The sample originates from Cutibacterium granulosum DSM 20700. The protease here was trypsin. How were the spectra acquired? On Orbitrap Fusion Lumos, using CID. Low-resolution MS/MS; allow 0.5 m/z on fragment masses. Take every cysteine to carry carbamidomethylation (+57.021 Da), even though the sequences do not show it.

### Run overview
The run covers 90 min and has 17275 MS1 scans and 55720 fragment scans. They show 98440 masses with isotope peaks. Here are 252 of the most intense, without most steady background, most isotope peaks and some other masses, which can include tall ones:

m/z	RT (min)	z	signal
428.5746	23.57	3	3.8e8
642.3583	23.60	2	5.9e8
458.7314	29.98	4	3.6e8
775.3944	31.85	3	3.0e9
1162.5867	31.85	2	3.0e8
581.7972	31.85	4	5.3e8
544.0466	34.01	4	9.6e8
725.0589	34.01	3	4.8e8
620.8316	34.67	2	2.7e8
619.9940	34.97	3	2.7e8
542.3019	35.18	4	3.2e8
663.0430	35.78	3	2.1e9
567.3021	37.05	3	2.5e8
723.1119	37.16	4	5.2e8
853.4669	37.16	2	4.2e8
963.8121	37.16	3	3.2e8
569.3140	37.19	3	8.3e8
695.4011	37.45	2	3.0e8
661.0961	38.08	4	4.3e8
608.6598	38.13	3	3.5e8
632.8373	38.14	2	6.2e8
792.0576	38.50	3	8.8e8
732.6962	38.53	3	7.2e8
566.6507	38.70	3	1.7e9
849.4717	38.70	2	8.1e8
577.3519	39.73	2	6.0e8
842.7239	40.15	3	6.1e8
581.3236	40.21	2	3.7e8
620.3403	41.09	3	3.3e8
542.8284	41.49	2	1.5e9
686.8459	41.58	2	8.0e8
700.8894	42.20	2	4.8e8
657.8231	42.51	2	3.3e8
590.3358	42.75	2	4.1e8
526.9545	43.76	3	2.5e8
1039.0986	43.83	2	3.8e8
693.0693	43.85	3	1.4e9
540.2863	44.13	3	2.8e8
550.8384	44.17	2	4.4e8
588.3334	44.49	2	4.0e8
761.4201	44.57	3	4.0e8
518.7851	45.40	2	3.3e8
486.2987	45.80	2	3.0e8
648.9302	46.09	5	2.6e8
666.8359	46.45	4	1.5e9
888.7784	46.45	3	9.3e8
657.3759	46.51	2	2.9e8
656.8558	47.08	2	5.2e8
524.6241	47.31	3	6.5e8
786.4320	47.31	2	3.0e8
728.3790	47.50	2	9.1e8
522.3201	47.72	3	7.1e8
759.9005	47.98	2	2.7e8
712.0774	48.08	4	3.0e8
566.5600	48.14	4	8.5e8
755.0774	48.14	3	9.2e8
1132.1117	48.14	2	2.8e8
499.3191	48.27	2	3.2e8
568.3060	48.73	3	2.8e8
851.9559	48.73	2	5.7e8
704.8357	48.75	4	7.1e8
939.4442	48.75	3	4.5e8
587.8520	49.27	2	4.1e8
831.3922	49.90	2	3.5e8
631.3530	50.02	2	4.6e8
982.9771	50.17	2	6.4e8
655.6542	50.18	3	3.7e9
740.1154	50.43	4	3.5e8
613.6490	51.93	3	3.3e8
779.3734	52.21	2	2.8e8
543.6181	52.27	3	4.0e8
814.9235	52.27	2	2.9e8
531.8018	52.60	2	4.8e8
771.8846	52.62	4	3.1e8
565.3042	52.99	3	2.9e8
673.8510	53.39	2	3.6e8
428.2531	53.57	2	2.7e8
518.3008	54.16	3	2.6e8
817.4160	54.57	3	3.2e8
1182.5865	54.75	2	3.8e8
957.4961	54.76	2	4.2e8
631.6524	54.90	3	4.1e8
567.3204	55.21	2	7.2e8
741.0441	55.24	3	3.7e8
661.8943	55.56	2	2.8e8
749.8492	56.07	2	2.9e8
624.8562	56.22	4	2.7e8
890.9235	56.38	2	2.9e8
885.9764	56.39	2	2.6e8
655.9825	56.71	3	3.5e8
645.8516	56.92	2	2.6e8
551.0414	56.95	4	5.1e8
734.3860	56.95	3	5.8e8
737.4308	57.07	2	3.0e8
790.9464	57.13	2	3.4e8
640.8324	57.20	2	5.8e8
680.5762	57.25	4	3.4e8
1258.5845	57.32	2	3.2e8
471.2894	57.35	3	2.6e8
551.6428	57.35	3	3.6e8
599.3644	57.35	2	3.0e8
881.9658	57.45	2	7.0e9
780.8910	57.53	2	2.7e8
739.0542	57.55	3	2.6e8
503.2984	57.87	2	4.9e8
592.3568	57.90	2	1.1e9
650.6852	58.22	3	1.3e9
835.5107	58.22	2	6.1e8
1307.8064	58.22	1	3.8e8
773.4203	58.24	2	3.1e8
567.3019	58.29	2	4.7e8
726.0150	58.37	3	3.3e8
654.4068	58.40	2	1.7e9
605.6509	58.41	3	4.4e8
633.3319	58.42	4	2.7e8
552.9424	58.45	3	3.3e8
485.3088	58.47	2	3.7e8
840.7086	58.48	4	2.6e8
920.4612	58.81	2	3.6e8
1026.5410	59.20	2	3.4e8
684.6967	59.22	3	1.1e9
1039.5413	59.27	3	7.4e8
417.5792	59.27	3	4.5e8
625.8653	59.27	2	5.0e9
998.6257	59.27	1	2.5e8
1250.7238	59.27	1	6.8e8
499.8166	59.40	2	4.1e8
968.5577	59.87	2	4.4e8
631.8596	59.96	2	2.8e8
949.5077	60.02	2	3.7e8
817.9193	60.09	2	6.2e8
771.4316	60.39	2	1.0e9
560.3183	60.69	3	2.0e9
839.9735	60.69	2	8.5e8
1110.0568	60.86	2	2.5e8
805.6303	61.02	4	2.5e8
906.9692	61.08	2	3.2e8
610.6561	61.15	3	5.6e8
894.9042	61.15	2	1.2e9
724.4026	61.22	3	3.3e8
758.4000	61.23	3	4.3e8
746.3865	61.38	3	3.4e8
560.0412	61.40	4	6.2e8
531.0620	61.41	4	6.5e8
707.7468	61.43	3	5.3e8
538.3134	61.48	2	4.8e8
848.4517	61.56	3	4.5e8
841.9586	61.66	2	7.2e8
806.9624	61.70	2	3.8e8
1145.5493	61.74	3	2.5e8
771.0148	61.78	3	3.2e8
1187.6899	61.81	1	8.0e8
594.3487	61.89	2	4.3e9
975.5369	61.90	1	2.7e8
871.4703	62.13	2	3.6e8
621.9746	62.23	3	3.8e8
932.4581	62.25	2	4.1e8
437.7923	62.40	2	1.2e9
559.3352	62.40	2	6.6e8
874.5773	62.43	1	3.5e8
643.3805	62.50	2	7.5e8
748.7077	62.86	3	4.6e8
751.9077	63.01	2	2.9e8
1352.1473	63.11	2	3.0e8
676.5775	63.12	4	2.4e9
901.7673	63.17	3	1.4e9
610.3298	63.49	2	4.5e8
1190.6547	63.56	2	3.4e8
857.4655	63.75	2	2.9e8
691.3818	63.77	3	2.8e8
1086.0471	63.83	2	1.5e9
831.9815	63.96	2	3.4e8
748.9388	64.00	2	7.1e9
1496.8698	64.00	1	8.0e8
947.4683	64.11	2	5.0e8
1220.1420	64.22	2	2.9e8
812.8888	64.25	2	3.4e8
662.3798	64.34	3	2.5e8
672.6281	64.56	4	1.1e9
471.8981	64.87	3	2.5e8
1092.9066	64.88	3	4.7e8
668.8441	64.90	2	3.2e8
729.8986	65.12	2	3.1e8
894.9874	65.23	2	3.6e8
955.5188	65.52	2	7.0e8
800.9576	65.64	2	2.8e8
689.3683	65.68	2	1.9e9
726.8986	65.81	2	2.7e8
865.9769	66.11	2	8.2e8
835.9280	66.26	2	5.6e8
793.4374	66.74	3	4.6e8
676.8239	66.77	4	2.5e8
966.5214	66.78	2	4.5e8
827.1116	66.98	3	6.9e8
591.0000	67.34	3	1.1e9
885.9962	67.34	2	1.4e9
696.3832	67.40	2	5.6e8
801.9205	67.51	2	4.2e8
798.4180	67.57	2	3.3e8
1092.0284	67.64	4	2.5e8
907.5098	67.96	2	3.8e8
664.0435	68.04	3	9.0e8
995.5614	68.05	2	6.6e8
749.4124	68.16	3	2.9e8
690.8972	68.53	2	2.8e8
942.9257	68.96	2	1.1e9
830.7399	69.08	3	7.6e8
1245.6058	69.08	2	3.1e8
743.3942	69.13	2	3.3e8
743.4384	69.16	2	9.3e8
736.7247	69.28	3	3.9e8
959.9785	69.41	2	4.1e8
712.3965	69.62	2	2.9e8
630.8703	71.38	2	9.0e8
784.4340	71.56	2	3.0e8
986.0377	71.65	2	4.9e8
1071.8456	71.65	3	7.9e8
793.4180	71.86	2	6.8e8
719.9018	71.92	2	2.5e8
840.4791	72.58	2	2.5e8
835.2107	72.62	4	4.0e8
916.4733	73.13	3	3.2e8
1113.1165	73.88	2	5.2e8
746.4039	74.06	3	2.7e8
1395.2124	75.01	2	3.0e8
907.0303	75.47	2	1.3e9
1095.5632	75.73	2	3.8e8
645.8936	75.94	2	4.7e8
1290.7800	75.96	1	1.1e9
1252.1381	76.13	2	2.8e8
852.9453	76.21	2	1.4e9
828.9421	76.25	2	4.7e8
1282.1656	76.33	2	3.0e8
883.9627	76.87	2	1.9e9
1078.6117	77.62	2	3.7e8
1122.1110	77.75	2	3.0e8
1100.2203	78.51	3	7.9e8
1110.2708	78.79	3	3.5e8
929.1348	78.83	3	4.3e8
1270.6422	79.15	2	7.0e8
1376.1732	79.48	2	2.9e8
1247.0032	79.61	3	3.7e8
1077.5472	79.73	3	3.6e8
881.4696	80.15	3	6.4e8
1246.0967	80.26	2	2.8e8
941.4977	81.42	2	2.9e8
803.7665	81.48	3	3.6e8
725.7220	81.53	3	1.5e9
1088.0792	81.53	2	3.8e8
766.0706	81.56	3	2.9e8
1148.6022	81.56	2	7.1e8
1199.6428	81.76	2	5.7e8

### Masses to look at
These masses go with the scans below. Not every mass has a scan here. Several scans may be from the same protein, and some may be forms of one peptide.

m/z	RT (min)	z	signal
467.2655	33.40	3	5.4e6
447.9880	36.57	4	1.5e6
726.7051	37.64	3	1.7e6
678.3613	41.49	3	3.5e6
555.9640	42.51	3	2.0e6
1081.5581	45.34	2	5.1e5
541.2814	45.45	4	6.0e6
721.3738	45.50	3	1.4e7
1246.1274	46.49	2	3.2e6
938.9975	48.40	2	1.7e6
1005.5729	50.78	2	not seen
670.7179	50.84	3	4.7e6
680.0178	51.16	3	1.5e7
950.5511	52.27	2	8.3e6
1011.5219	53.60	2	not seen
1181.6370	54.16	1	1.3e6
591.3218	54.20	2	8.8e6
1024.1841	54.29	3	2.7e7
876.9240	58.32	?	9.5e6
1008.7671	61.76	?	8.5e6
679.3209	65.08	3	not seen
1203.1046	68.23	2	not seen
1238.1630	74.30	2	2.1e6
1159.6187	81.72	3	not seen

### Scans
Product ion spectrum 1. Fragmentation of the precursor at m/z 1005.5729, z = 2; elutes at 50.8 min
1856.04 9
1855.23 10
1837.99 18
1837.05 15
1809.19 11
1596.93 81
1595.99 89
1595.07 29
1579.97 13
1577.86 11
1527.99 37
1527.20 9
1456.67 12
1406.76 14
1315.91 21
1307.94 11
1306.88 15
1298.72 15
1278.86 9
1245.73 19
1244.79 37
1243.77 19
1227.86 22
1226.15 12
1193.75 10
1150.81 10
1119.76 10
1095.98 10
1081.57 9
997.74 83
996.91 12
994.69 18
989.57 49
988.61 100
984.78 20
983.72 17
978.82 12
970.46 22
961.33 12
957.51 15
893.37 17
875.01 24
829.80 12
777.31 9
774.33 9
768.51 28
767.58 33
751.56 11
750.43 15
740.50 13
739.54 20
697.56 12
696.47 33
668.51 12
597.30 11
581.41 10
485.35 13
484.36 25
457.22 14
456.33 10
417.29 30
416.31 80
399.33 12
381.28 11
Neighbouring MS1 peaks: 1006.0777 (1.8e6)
Peak labels:
416.31,y3 +QLR
988.61,y9
1243.77,y12 +PGT
484.36,b4
597.30,b5 +L
696.47,b6 +V
767.58,b7 +A
1595.07,b16
399.33,y3-NH3
1837.05,y18-NH3
750.43,b7-NH3
1577.86,b16-NH3
456.33,a4
668.51,a6
739.54,a7
994.69,a10
996.91,prec-H2O++
417.29,y3 M+1
697.56,b6 M+1
989.57,y9 M+1
1837.99,y18-NH3 M+1
Assignment: RVVELVAPGTAVISSDQLR
Estimated probability: 90%
Source protein: Phosphoglycerate mutase family protein (H641_08772, U1F7G3)

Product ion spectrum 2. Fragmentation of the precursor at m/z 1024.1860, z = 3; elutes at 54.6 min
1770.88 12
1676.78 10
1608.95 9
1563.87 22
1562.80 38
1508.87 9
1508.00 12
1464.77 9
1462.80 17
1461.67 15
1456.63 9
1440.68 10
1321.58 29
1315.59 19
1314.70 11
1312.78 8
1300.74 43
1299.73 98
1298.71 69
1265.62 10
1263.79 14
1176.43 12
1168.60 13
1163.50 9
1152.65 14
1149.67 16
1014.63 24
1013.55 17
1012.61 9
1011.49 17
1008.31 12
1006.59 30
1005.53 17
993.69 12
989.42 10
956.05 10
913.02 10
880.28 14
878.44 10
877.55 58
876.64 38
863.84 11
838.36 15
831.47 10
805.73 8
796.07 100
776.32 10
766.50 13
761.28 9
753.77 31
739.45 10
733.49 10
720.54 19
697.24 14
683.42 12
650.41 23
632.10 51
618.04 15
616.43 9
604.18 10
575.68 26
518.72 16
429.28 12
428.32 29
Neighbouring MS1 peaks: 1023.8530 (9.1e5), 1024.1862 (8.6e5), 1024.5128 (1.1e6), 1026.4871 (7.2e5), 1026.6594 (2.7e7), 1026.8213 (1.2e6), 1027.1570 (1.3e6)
Peak labels: nothing assigned
Assignment: no peptide assigned

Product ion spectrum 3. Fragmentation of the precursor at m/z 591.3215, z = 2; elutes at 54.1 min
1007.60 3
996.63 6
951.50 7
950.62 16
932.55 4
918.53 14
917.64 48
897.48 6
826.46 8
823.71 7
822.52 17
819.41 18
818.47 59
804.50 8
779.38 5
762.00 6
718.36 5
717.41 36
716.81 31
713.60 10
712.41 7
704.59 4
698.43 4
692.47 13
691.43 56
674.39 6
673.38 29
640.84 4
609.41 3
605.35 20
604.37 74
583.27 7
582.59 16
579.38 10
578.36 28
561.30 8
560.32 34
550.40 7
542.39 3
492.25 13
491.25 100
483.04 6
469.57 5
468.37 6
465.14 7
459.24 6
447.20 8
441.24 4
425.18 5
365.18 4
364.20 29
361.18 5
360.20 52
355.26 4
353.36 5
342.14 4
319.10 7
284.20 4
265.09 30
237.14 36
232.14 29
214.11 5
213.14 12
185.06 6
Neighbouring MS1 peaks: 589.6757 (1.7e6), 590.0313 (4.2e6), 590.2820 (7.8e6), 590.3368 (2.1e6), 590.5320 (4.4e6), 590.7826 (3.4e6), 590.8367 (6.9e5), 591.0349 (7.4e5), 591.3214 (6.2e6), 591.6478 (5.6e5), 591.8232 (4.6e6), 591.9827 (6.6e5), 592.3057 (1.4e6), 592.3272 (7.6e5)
Peak labels:
232.14,y2 +GR
360.20,y3 +Q
491.25,y4 +M
604.37,y5 +L
717.41,y6 +L
818.47,y7 +T
917.64,y8 +V
459.24,y8++
265.09,b2 +TY
364.20,b3 +V
465.14,b4 +T
578.36,b5 +L
691.43,b6 +L
822.52,b7 +M
950.62,b8 +Q
1007.60,b9 +G
342.14,y3-H2O
447.20,b4-H2O
560.32,b5-H2O
673.38,b6-H2O
804.50,b7-H2O
932.55,b8-H2O
237.14,a2
582.59,prec-H2O++
361.18,y3 M+1
365.18,b3 M+1
492.25,y4 M+1
561.30,b5-H2O M+1
579.38,b5 M+1
605.35,y5 M+1
674.39,b6-H2O M+1
692.47,b6 M+1
718.36,y6 M+1
819.41,y7 M+1
823.71,b7 M+1
918.53,y8 M+1
951.50,b8 M+1
Assignment: TYVTLLMQGR
Estimated probability: 99%
Source protein: Phosphoheptose isomerase (L860_02345, A0A9X5LWG4)

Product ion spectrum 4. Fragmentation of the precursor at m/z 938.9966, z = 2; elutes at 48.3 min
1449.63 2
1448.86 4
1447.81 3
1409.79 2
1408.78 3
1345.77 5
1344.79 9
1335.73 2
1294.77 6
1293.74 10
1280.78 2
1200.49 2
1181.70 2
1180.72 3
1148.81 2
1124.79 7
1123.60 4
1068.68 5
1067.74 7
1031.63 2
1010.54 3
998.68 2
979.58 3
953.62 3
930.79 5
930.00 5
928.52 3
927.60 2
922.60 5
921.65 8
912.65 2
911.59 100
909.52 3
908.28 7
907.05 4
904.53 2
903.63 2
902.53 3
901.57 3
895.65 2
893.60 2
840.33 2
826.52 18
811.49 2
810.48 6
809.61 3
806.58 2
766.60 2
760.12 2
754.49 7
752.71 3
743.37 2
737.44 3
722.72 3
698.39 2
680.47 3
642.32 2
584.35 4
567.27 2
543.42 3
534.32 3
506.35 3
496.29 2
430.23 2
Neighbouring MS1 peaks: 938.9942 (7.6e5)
Peak labels:
430.23,y4
543.42,y5 +I
680.47,y6 +H
809.61,y7 +E
979.58,y9 +AV
1123.60,y11 +GS
1293.74,y13 +GI
1408.78,y14 +D
584.35,b6
754.49,b8 +GI
811.49,b9 +G
1447.81,b15
567.27,b6-NH3
737.44,b8-NH3
1180.72,b13-NH3
930.00,prec-H2O++
1181.70,b13-NH3 M+1
1294.77,y13 M+1
1409.79,y14 M+1
Assignment: VGAQIDGIGSAVEHIGTPR
Estimated probability: 99%
Source protein: Phosphoheptose isomerase (L860_02345, A0A9X5LWG4)

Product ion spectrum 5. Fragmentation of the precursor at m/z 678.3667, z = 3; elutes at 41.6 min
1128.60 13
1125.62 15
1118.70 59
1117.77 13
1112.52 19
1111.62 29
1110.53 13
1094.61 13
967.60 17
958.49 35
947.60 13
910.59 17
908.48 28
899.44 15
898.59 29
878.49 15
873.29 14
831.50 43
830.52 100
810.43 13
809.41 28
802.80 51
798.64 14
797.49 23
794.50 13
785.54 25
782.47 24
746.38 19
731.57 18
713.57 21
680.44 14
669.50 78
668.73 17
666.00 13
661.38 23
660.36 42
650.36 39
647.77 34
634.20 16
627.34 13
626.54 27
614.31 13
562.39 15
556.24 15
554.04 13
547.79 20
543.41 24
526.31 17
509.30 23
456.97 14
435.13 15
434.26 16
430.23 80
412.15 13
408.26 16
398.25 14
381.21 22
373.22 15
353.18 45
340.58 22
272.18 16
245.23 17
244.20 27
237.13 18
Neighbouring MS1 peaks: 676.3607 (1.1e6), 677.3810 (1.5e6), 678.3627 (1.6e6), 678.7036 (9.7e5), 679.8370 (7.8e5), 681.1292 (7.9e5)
Compared with scan 4, the neutral mass is about 156.10 Da heavier. Shared peaks include scan 4's y4, y5, y6 and y7. Shifted by that mass: that scan's b8 to 910.59 (b9 here), b9 to 967.60 (b10 here).
Peak labels:
272.18,y2 +PR
373.22,y3 +T
430.23,y4 +G
543.41,y5 +I
680.44,y6 +H
809.41,y7 +E
908.48,y8 +V
562.39,y11++ +GSA
647.77,y13++ +GI
797.49,b8
910.59,b9 +I
967.60,b10 +G
1125.62,b12 +SA
746.38,b15++ +VEH
802.80,b16++ +I
526.31,y5-NH3
798.64,b8 M+1
810.43,y7 M+1
Assignment: RVGAQIDGIGSAVEHIGTPR
Estimated probability: 99%
Source protein: Phosphoheptose isomerase (L860_02345, A0A9X5LWG4)

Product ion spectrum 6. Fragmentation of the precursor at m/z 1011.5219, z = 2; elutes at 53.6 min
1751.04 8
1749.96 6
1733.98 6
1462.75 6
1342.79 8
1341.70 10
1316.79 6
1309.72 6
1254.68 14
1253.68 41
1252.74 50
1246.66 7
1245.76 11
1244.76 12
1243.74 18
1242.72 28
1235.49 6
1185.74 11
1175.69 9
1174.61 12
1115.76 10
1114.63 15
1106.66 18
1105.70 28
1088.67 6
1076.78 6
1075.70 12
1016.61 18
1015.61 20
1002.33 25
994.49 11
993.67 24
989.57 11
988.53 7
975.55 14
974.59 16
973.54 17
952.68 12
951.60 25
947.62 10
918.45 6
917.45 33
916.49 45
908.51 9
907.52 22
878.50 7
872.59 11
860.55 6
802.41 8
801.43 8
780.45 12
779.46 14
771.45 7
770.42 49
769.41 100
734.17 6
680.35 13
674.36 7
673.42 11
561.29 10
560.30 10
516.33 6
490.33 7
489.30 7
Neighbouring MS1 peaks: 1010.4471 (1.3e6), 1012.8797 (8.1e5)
Peak labels:
769.41,y8
916.49,y9 +M[Oxidation]
1015.61,y10 +V
1114.63,y11 +V
1185.74,y12 +A
1242.72,y13 +G
1341.70,y14 +V
680.35,b6
779.46,b7 +V
907.52,b9 +GA
1105.70,b11 +VV
1252.74,b12 +M[Oxidation]
1749.96,b18
988.53,b10-H2O
989.57,b10-NH3
1088.67,b11-NH3
489.30,a5
1002.33,prec-H2O++
770.42,y8 M+1
908.51,b9 M+1
917.45,y9 M+1
1106.66,b11 M+1
1115.76,y11 M+1
1243.74,y13 M+1
1253.68,b12 M+1
1342.79,y14 M+1
Assignment: VFQAAYVGAVVM[Oxidation]PGGASQPR with an M+1 precursor
Estimated probability: 90%
Source protein: Aspartate--tRNA(Asp/Asn) ligase (aspS, A0A9X5LU67)

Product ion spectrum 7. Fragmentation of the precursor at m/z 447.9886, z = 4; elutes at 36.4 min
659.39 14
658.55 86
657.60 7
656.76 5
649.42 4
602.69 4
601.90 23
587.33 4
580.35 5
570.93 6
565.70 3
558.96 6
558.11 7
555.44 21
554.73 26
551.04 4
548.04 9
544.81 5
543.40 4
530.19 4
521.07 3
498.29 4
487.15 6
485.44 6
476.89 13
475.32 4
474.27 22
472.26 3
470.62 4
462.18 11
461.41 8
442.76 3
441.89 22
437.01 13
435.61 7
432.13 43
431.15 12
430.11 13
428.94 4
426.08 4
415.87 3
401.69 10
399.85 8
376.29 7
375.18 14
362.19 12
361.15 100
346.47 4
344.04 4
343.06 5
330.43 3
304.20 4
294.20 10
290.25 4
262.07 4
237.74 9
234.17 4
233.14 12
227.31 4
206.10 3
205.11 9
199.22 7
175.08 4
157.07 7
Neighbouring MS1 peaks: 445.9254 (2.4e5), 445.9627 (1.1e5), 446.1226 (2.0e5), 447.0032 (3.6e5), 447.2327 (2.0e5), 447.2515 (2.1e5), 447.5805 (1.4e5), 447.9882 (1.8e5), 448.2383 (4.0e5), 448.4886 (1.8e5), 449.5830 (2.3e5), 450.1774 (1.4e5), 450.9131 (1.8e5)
Peak labels: nothing assigned
Assignment: no reliable match

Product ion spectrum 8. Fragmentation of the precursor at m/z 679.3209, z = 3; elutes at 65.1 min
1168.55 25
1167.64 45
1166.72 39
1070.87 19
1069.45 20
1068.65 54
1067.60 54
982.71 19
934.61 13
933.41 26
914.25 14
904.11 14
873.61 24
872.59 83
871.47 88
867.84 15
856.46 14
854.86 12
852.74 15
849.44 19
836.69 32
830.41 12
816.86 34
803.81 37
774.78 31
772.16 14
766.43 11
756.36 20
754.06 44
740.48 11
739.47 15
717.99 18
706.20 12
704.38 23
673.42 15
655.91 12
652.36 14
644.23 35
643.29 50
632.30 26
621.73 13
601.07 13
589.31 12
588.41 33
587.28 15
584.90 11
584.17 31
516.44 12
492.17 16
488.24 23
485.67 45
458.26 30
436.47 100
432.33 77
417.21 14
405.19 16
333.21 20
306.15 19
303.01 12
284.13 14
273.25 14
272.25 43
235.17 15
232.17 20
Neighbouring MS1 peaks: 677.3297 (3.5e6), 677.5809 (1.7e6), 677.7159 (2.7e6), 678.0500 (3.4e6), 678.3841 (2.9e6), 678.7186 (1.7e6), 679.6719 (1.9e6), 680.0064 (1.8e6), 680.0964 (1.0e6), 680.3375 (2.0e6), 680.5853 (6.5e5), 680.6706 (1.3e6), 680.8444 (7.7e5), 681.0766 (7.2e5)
Peak labels: nothing assigned
Assignment: no peptide assigned

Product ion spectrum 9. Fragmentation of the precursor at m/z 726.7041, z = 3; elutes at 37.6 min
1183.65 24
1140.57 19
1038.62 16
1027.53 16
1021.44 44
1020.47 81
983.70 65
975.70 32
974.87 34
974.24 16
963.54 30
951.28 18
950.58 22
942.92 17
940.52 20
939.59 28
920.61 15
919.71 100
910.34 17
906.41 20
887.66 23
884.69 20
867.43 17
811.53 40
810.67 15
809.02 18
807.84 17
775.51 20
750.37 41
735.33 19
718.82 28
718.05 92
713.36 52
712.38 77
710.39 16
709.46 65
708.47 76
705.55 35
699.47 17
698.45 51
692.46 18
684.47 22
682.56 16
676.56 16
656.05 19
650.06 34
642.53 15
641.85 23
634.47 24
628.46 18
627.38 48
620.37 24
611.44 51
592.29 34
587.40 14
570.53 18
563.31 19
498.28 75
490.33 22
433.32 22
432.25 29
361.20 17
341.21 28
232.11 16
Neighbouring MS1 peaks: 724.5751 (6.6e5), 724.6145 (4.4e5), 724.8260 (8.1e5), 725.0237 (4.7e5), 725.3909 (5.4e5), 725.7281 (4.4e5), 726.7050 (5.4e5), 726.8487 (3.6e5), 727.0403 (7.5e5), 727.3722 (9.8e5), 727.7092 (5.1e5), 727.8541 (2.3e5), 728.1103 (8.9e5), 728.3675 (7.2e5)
Peak labels:
232.11,y2 +GR
361.20,y3 +E
498.28,y4 +H
611.44,y5 +L
712.38,y6 +T
811.53,y7 +V
939.59,y8 +Q
1038.62,y9 +V
810.67,y14++
919.71,y16++ +AM[Oxidation]
983.70,y17++ +Q
656.05,y17+++
341.21,b3 +LVQ
1027.53,b9
1140.57,b10 +L
684.47,b12++ +VQ
974.24,b17++
650.06,b17+++
775.51,b14-H2O++ or a7
Assignment: LVQAM[Oxidation]DEHSLVQVTLHEGR
Estimated probability: 99%
Source protein: Pseudouridine synthase (L860_03375, A0A9X5LV04)

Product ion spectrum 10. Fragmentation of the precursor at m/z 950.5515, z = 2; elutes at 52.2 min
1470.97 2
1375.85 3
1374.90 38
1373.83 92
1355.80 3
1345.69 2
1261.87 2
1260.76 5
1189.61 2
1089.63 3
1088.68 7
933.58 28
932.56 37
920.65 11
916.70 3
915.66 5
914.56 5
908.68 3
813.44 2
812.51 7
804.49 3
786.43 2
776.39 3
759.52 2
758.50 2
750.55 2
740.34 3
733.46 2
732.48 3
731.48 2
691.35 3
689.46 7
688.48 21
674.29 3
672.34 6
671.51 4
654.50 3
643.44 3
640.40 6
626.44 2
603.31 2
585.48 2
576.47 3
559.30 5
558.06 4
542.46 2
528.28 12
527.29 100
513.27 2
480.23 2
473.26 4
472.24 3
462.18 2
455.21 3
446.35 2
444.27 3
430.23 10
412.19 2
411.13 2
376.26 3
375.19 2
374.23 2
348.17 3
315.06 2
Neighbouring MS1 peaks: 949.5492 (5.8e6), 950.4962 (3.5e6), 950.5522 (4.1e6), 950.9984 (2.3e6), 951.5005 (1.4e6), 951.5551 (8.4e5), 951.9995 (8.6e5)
Peak labels: nothing assigned
Assignment: none found

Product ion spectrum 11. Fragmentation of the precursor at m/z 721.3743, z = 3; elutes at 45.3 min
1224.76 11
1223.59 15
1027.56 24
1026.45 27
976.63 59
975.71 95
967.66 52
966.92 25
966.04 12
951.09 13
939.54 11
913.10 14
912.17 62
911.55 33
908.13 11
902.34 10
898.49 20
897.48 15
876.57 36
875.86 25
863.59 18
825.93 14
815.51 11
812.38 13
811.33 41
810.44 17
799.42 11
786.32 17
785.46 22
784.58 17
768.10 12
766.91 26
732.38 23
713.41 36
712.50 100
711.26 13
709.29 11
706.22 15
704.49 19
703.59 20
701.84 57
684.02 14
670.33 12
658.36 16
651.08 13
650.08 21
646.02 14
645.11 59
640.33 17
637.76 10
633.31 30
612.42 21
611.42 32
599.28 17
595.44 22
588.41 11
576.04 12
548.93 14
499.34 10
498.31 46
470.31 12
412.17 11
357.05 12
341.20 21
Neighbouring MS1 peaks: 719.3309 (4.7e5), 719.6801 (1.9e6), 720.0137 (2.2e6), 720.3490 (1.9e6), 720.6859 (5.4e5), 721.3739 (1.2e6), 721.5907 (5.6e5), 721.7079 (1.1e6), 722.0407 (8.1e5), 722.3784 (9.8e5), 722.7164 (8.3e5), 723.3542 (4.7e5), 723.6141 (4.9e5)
Compared with scan 9, the neutral mass is about 15.99 Da lighter. The peaks in common include that scan's b3, y4, y5, y6, y7, y8 and y14++. Shifted by that mass, divided by the ion's charge: that scan's b17++ to 966.04, y16++ to 911.55, y17++ to 975.71.
Peak labels:
498.31,y4
611.42,y5 +L
712.50,y6 +T
811.33,y7 +V
939.54,y8 +Q
810.44,y14++
875.86,y15++ +M
911.55,y16++ +A
975.71,y17++ +Q
684.02,y18+++ +V
341.20,b3 +LVQ
412.17,b4 +A
658.36,b6 +MD
1223.59,b11
966.04,b17++
640.33,b6-H2O
499.34,y4 M+1
713.41,y6 M+1
812.38,y7 M+1
1224.76,b11 M+1
Assignment: LVQAMDEHSLVQVTLHEGR
Estimated probability: 99%
Source protein: Pseudouridine synthase (L860_03375, A0A9X5LV04)

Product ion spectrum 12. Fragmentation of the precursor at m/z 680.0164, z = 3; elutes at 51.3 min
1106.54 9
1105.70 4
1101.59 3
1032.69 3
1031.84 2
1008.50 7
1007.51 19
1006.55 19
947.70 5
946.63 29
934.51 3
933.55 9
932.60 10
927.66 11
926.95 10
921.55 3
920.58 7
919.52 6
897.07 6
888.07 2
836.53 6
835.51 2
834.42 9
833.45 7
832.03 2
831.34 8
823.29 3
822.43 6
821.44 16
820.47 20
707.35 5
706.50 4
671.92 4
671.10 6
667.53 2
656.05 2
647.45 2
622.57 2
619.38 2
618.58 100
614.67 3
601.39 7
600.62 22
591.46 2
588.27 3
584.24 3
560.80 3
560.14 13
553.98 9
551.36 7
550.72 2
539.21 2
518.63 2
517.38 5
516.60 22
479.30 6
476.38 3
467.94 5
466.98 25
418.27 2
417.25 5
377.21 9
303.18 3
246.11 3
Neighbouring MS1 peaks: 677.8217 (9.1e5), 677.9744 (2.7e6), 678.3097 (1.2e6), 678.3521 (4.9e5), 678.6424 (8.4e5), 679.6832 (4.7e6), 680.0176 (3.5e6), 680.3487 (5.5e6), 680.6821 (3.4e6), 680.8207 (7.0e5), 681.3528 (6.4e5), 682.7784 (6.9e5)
Peak labels:
377.21,y3 +MVK
476.38,y4 +V
591.46,y5 +D
706.50,y6 +D
820.47,y7 +N
919.52,y8 +V
1006.55,y9 +S
1105.70,y10 +V
836.53,y15++
479.30,b4
833.45,b7 +PEQ
417.25,b7++
932.60,b8 +V
466.98,b8++
516.60,b9++ +V
560.14,b10++ +S
831.34,b15++
1101.59,b10-NH3
600.62,b11-H2O++
Assignment: HVEIPEQVVSVNDDVMVK with an M+1 precursor
Estimated probability: 90%
Source protein: Small ribosomal subunit protein bS1 (rpsA, U1GH13)

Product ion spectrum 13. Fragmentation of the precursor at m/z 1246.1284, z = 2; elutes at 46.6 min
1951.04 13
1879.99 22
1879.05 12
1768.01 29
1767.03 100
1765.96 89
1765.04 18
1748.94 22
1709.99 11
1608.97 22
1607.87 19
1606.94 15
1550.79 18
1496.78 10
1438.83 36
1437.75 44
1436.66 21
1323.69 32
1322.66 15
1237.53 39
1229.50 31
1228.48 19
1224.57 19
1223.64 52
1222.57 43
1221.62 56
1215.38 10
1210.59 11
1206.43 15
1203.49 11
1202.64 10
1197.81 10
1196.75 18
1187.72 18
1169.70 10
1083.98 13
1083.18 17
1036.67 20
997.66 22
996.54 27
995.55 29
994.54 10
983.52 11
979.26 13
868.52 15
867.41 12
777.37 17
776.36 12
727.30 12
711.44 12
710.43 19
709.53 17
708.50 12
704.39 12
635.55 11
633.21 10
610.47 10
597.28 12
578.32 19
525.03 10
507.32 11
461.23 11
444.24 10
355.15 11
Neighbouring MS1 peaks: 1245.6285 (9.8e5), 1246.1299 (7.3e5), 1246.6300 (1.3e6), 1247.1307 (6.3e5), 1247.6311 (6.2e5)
Peak labels: nothing assigned
Assignment: unidentified

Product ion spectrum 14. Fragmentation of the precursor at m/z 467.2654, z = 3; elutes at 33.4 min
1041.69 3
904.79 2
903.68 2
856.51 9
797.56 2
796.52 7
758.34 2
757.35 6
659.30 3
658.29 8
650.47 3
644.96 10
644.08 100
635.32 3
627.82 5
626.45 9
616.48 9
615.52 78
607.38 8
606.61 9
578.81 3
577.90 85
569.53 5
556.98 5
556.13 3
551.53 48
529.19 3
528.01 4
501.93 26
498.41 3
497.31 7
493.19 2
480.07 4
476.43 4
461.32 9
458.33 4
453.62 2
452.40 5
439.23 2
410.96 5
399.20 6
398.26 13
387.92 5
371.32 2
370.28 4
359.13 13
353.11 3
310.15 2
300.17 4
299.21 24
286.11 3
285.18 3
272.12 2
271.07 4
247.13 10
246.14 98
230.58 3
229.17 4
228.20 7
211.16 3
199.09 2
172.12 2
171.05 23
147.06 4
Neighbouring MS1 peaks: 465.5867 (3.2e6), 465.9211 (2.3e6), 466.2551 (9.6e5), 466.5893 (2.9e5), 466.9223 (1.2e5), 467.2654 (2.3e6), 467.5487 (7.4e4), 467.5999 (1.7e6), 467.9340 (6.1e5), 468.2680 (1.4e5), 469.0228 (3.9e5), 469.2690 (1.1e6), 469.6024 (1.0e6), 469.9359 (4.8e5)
Peak labels:
147.06,y1 +K
246.14,y2 +V
359.13,y6++
387.92,y7++ +G
452.40,y8++ +E
501.93,y9++ +V
551.53,y10++ +V
615.52,y11++ +Q
644.08,y12++ +G
171.05,b2 +LG
299.21,b3 +Q
398.26,b4 +V
497.31,b5 +V
626.45,b6 +E
796.52,b8 +GL
577.90,b11++ +KDD
228.20,y2-H2O
458.33,y4-H2O
606.61,y11-H2O++
370.28,a4
461.32,prec-H2O+++
797.56,b8 M+1
Assignment: LGQVVEGLKDDVK
Estimated probability: 99%
Source protein: CsbD-like protein (H641_08535, U1GEP2)

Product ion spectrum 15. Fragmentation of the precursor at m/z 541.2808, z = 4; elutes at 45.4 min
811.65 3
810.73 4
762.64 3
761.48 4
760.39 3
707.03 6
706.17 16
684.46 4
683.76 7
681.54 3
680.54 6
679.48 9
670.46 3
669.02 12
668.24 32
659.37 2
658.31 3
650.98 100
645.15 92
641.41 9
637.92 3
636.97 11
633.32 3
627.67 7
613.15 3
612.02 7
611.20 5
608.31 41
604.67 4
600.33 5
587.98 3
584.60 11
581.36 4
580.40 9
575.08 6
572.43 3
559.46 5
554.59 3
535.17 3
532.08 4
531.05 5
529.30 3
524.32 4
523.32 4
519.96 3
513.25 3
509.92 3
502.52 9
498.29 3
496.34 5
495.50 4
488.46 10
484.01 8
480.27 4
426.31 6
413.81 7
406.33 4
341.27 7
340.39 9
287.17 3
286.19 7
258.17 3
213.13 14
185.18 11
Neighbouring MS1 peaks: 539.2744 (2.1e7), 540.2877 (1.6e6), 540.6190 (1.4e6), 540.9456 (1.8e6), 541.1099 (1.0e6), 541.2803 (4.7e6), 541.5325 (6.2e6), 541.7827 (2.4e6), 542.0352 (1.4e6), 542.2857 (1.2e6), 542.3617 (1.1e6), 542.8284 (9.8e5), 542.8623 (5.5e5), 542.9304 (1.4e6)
Peak labels:
498.29,y4
502.52,y13+++
584.60,y15+++ +MD
608.31,y16+++ +A
650.98,y17+++ +Q
213.13,b2 +LV
658.31,b6
679.48,y12-H2O++
641.41,b6-NH3
185.18,a2
Assignment: LVQAMDEHSLVQVTLHEGR
Estimated probability: 99%
Source protein: Pseudouridine synthase (L860_03375, A0A9X5LV04)

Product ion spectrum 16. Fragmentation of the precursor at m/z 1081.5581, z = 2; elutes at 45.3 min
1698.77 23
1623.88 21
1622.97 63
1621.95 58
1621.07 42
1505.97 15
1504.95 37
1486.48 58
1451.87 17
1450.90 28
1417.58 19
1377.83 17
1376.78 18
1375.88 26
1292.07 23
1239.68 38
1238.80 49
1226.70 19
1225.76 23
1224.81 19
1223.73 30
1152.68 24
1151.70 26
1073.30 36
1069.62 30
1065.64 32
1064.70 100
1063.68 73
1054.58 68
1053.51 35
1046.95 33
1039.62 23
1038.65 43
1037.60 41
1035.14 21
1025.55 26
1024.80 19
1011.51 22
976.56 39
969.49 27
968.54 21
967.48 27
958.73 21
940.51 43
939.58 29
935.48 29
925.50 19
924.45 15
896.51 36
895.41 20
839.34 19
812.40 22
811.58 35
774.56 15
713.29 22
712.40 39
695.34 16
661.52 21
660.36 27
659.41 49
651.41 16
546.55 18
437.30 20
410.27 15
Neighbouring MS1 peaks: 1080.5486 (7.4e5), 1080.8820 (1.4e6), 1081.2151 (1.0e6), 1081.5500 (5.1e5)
The same neutral mass as scan 11, at another charge and at about the same time. Recurring here: scan 11's b11, y6, y7 and y8.
Peak labels:
712.40,y6
811.58,y7 +V
939.58,y8 +Q
1038.65,y9 +V
1151.70,y10 +L
1238.80,y11 +S
1375.88,y12 +H
1504.95,y13 +E
924.45,b8
1011.51,b9 +S
1223.73,b11 +LV
1450.90,b13 +QV
896.51,a8
713.29,y6 M+1
812.40,y7 M+1
1039.62,y9 M+1
1224.81,b11 M+1
1239.68,y11 M+1
1376.78,y12 M+1
1451.87,b13 M+1
1505.97,y13 M+1
Assignment: LVQAMDEHSLVQVTLHEGR
Estimated probability: 99%
Source protein: Pseudouridine synthase (L860_03375, A0A9X5LV04)

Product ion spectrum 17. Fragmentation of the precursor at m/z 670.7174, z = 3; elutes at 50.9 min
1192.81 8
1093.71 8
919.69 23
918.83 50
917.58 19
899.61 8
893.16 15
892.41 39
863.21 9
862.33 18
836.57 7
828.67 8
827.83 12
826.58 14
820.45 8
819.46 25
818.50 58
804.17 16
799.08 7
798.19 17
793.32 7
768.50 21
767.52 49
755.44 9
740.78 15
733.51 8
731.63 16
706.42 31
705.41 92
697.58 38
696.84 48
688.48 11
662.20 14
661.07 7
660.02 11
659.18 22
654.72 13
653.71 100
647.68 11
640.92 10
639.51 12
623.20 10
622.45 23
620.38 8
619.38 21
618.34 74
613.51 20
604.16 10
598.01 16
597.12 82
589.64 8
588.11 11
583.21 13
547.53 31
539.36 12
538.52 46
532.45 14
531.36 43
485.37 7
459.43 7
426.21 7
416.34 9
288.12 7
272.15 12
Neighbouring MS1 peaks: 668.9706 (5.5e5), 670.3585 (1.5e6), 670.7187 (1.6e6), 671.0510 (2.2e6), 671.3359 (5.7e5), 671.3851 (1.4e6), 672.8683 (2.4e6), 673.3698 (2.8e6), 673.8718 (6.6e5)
Peak labels:
288.12,y2 +LR
416.34,y3 +Q
531.36,y4 +D
618.34,y5 +S
705.41,y6 +S
818.50,y7 +I
917.58,y8 +V
459.43,y8++
622.45,y12++
767.52,b7
1093.71,b11
547.53,b11++
1192.81,b12 +V
597.12,b12++
653.71,b13++ +I
696.84,b14++ +S
740.78,b15++ +S
798.19,b16++ +D
862.33,b17++ +Q
918.83,b18++ +L
899.61,y8-H2O
613.51,y12-H2O++
538.52,b11-H2O++
588.11,b12-H2O++
731.63,b15-H2O++
836.57,a8
532.45,y4 M+1
619.38,y5 M+1
706.42,y6 M+1
768.50,b7 M+1
819.46,y7 M+1
Assignment: RVVELVAPGTAVISSDQLR
Estimated probability: 99%
Source protein: Phosphoglycerate mutase family protein (H641_08772, U1F7G3)

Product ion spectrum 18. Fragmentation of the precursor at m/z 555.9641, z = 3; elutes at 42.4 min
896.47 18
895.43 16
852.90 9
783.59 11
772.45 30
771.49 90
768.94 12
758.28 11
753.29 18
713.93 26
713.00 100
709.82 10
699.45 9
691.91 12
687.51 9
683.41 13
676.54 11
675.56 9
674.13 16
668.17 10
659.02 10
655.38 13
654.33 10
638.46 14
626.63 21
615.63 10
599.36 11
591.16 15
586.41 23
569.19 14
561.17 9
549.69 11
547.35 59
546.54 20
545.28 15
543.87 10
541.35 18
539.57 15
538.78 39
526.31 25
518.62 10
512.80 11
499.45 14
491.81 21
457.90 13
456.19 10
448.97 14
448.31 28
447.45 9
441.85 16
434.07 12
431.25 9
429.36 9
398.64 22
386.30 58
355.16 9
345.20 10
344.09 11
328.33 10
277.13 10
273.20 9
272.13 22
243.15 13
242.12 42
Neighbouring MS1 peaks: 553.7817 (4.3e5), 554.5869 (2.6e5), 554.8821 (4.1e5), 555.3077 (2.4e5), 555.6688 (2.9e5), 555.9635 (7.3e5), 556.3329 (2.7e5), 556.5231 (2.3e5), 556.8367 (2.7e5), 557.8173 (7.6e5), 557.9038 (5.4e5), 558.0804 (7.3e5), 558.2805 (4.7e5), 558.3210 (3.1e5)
Peak labels:
561.17,y5
771.49,y7 +PL
386.30,y7++
713.00,y13++
242.12,b2 +LQ
398.64,b7++
895.43,b8 +V
448.31,b8++
772.45,y7 M+1
Assignment: LQGQTMHVPLTDLGR
Estimated probability: 99%
Source protein: Phosphoglycerate mutase family protein (H641_08772, U1F7G3)

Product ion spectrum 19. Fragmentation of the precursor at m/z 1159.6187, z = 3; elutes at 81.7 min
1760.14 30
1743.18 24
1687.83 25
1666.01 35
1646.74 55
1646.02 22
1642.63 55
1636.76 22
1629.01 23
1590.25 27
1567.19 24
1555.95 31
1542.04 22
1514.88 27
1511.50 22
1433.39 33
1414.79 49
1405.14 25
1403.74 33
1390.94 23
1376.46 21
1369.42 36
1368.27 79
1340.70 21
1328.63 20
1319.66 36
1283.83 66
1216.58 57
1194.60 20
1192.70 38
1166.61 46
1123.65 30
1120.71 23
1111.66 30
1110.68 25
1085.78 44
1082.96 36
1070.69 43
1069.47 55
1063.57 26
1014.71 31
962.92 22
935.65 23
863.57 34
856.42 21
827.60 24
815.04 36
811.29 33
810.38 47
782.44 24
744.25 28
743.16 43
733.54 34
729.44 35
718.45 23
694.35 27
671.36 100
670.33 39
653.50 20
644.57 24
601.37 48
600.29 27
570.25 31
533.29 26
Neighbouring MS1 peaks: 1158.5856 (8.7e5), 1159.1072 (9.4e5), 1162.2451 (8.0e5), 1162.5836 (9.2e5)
Peak labels:
670.33,y6
1014.71,y9 +QTD
1111.66,y10 +P
1646.02,y16
1319.66,y27++
1368.27,y28++ +P
1511.50,y31++ +GDD
743.16,b7
1166.61,b12
718.45,b15++ +VAV
810.38,b17++ +LA
600.29,a6
Assignment: VPVCGDDPLAAAVAVLAVLGHLGLGPQTDPNQVGR
Estimated probability: 90%
Source protein: Phosphoheptose isomerase (L860_02345, A0A9X5LWG4)

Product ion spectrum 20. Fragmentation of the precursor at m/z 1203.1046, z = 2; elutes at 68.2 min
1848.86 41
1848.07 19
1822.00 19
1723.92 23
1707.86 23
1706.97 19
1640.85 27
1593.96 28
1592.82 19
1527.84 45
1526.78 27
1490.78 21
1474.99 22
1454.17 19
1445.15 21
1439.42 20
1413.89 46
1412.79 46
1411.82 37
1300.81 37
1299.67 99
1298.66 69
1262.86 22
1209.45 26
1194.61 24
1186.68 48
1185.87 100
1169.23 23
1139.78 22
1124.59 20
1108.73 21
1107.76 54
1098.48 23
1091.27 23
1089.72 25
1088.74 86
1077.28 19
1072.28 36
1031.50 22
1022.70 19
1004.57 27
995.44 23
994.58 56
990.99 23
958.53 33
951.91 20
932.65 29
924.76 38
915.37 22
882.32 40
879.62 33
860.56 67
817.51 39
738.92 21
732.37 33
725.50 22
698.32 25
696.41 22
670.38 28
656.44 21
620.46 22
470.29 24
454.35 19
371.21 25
Peak labels:
371.21,y3 +PVR
817.51,y7
932.65,y8 +D
1031.50,y9 +V
1088.74,y10 +G
1298.66,y12 +PL
1411.82,y13 +L
1526.78,y14 +D
1848.07,y17 +HAI
924.76,y17++
1022.70,y19++ +PV
1072.28,y20++ +V
879.62,b8
994.58,b9 +D
1107.76,b10 +L
670.38,y6-H2O
995.44,b9 M+1
1108.73,b10 M+1
Assignment: FDVPVHAIDLPLGVDEDSDPVR
Estimated probability: 99%
Source protein: Phosphoheptose isomerase (L860_02345, A0A9X5LWG4)

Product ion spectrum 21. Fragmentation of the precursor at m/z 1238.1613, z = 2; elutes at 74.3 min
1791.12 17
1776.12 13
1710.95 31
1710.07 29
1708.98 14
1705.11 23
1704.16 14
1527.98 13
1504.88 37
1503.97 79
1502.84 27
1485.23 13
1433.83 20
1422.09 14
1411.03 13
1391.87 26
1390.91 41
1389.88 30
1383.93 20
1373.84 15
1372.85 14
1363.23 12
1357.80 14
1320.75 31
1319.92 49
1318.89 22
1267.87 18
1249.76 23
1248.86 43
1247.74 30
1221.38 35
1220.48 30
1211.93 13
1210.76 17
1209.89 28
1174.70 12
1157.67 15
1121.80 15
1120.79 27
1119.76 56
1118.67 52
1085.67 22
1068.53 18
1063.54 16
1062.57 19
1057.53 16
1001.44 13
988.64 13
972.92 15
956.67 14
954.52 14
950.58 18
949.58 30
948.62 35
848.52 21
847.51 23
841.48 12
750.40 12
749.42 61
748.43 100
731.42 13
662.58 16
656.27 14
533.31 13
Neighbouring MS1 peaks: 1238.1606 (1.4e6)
Peak labels:
533.31,y5
662.58,y6 +Q[Deamidated]
1062.57,y10
1119.76,y11 +G
1248.86,y12 +E
1319.92,y13 +A
1390.91,y14 +A
1503.97,y15 +L
1704.16,y17 +SI
1085.67,b11
731.42,y7-H2O
1372.85,y14-H2O
1373.84,y14-NH3
841.48,b9-H2O
954.52,b10-H2O
1068.53,b11-NH3
1209.89,b13-H2O
1708.98,b18-H2O
1710.07,b18-NH3
1063.54,y10 M+1
1120.79,y11 M+1
1249.76,y12 M+1
1320.75,y13 M+1
1391.87,y14 M+1
1504.88,y15 M+1
1710.95,b18-NH3 M+1
Assignment: VASQSDLASILAAEGLTVSQ[Deamidated]GTLSR
Estimated probability: 65%
Runners-up: something else 35%
Source protein: Arginine repressor (argR, U1EUR0), if the peptide is right

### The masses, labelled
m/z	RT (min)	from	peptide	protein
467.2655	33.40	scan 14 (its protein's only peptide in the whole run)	LGQVVEGLKDDVK	CsbD-like protein (U1GEP2) (rests on one peptide)
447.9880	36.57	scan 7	no label	-
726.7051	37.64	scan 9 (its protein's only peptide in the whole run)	LVQAM[Oxidation]DEHSLVQVTLHEGR	Pseudouridine synthase (A0A9X5LV04) (rests on one peptide)
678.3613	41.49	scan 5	RVGAQIDGIGSAVEHIGTPR	Phosphoheptose isomerase (A0A9X5LWG4)
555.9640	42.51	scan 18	LQGQTMHVPLTDLGR	Phosphoglycerate mutase family protein (U1F7G3)
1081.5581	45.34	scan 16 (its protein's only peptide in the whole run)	LVQAMDEHSLVQVTLHEGR	Pseudouridine synthase (A0A9X5LV04) (rests on one peptide)
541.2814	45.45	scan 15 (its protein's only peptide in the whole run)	LVQAMDEHSLVQVTLHEGR	Pseudouridine synthase (A0A9X5LV04) (rests on one peptide)
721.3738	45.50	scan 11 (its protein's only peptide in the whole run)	LVQAMDEHSLVQVTLHEGR	Pseudouridine synthase (A0A9X5LV04) (rests on one peptide)
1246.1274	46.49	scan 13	no label	-
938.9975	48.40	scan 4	VGAQIDGIGSAVEHIGTPR	Phosphoheptose isomerase (A0A9X5LWG4)
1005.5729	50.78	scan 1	RVVELVAPGTAVISSDQLR	Phosphoglycerate mutase family protein (U1F7G3)
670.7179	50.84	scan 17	RVVELVAPGTAVISSDQLR	Phosphoglycerate mutase family protein (U1F7G3)
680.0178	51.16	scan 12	HVEIPEQVVSVNDDVMVK with an M+1 precursor	rpsA
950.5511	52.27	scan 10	no label	-
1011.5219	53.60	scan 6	VFQAAYVGAVVM[Oxidation]PGGASQPR with an M+1 precursor	aspS
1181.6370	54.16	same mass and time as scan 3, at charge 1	TYVTLLMQGR	Phosphoheptose isomerase (A0A9X5LWG4)
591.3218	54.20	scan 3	TYVTLLMQGR	Phosphoheptose isomerase (A0A9X5LWG4)
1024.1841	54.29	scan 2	no label	-
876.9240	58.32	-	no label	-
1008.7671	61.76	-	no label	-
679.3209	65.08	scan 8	no label	-
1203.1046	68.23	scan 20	FDVPVHAIDLPLGVDEDSDPVR	Phosphoheptose isomerase (A0A9X5LWG4)
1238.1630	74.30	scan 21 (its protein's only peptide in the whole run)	VASQSDLASILAAEGLTVSQ[Deamidated]GTLSR (uncertain)	argR, if the peptide is right (rests on one peptide)
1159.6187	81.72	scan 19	VPVCGDDPLAAAVAVLAVLGHLGLGPQTDPNQVGR	Phosphoheptose isomerase (A0A9X5LWG4)

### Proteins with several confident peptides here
- Scans 1, 17 and 18: 2 peptides of Phosphoglycerate mutase family protein (H641_08772, U1F7G3). These scans cover residues 20-34 and 43-61 of its 195 residues.
- Scans 3, 4, 5, 19 and 20: 5 peptides of Phosphoheptose isomerase (L860_02345, A0A9X5LWG4). These scans cover residues 32-51, 150-184 and 301-332 of its 351 residues.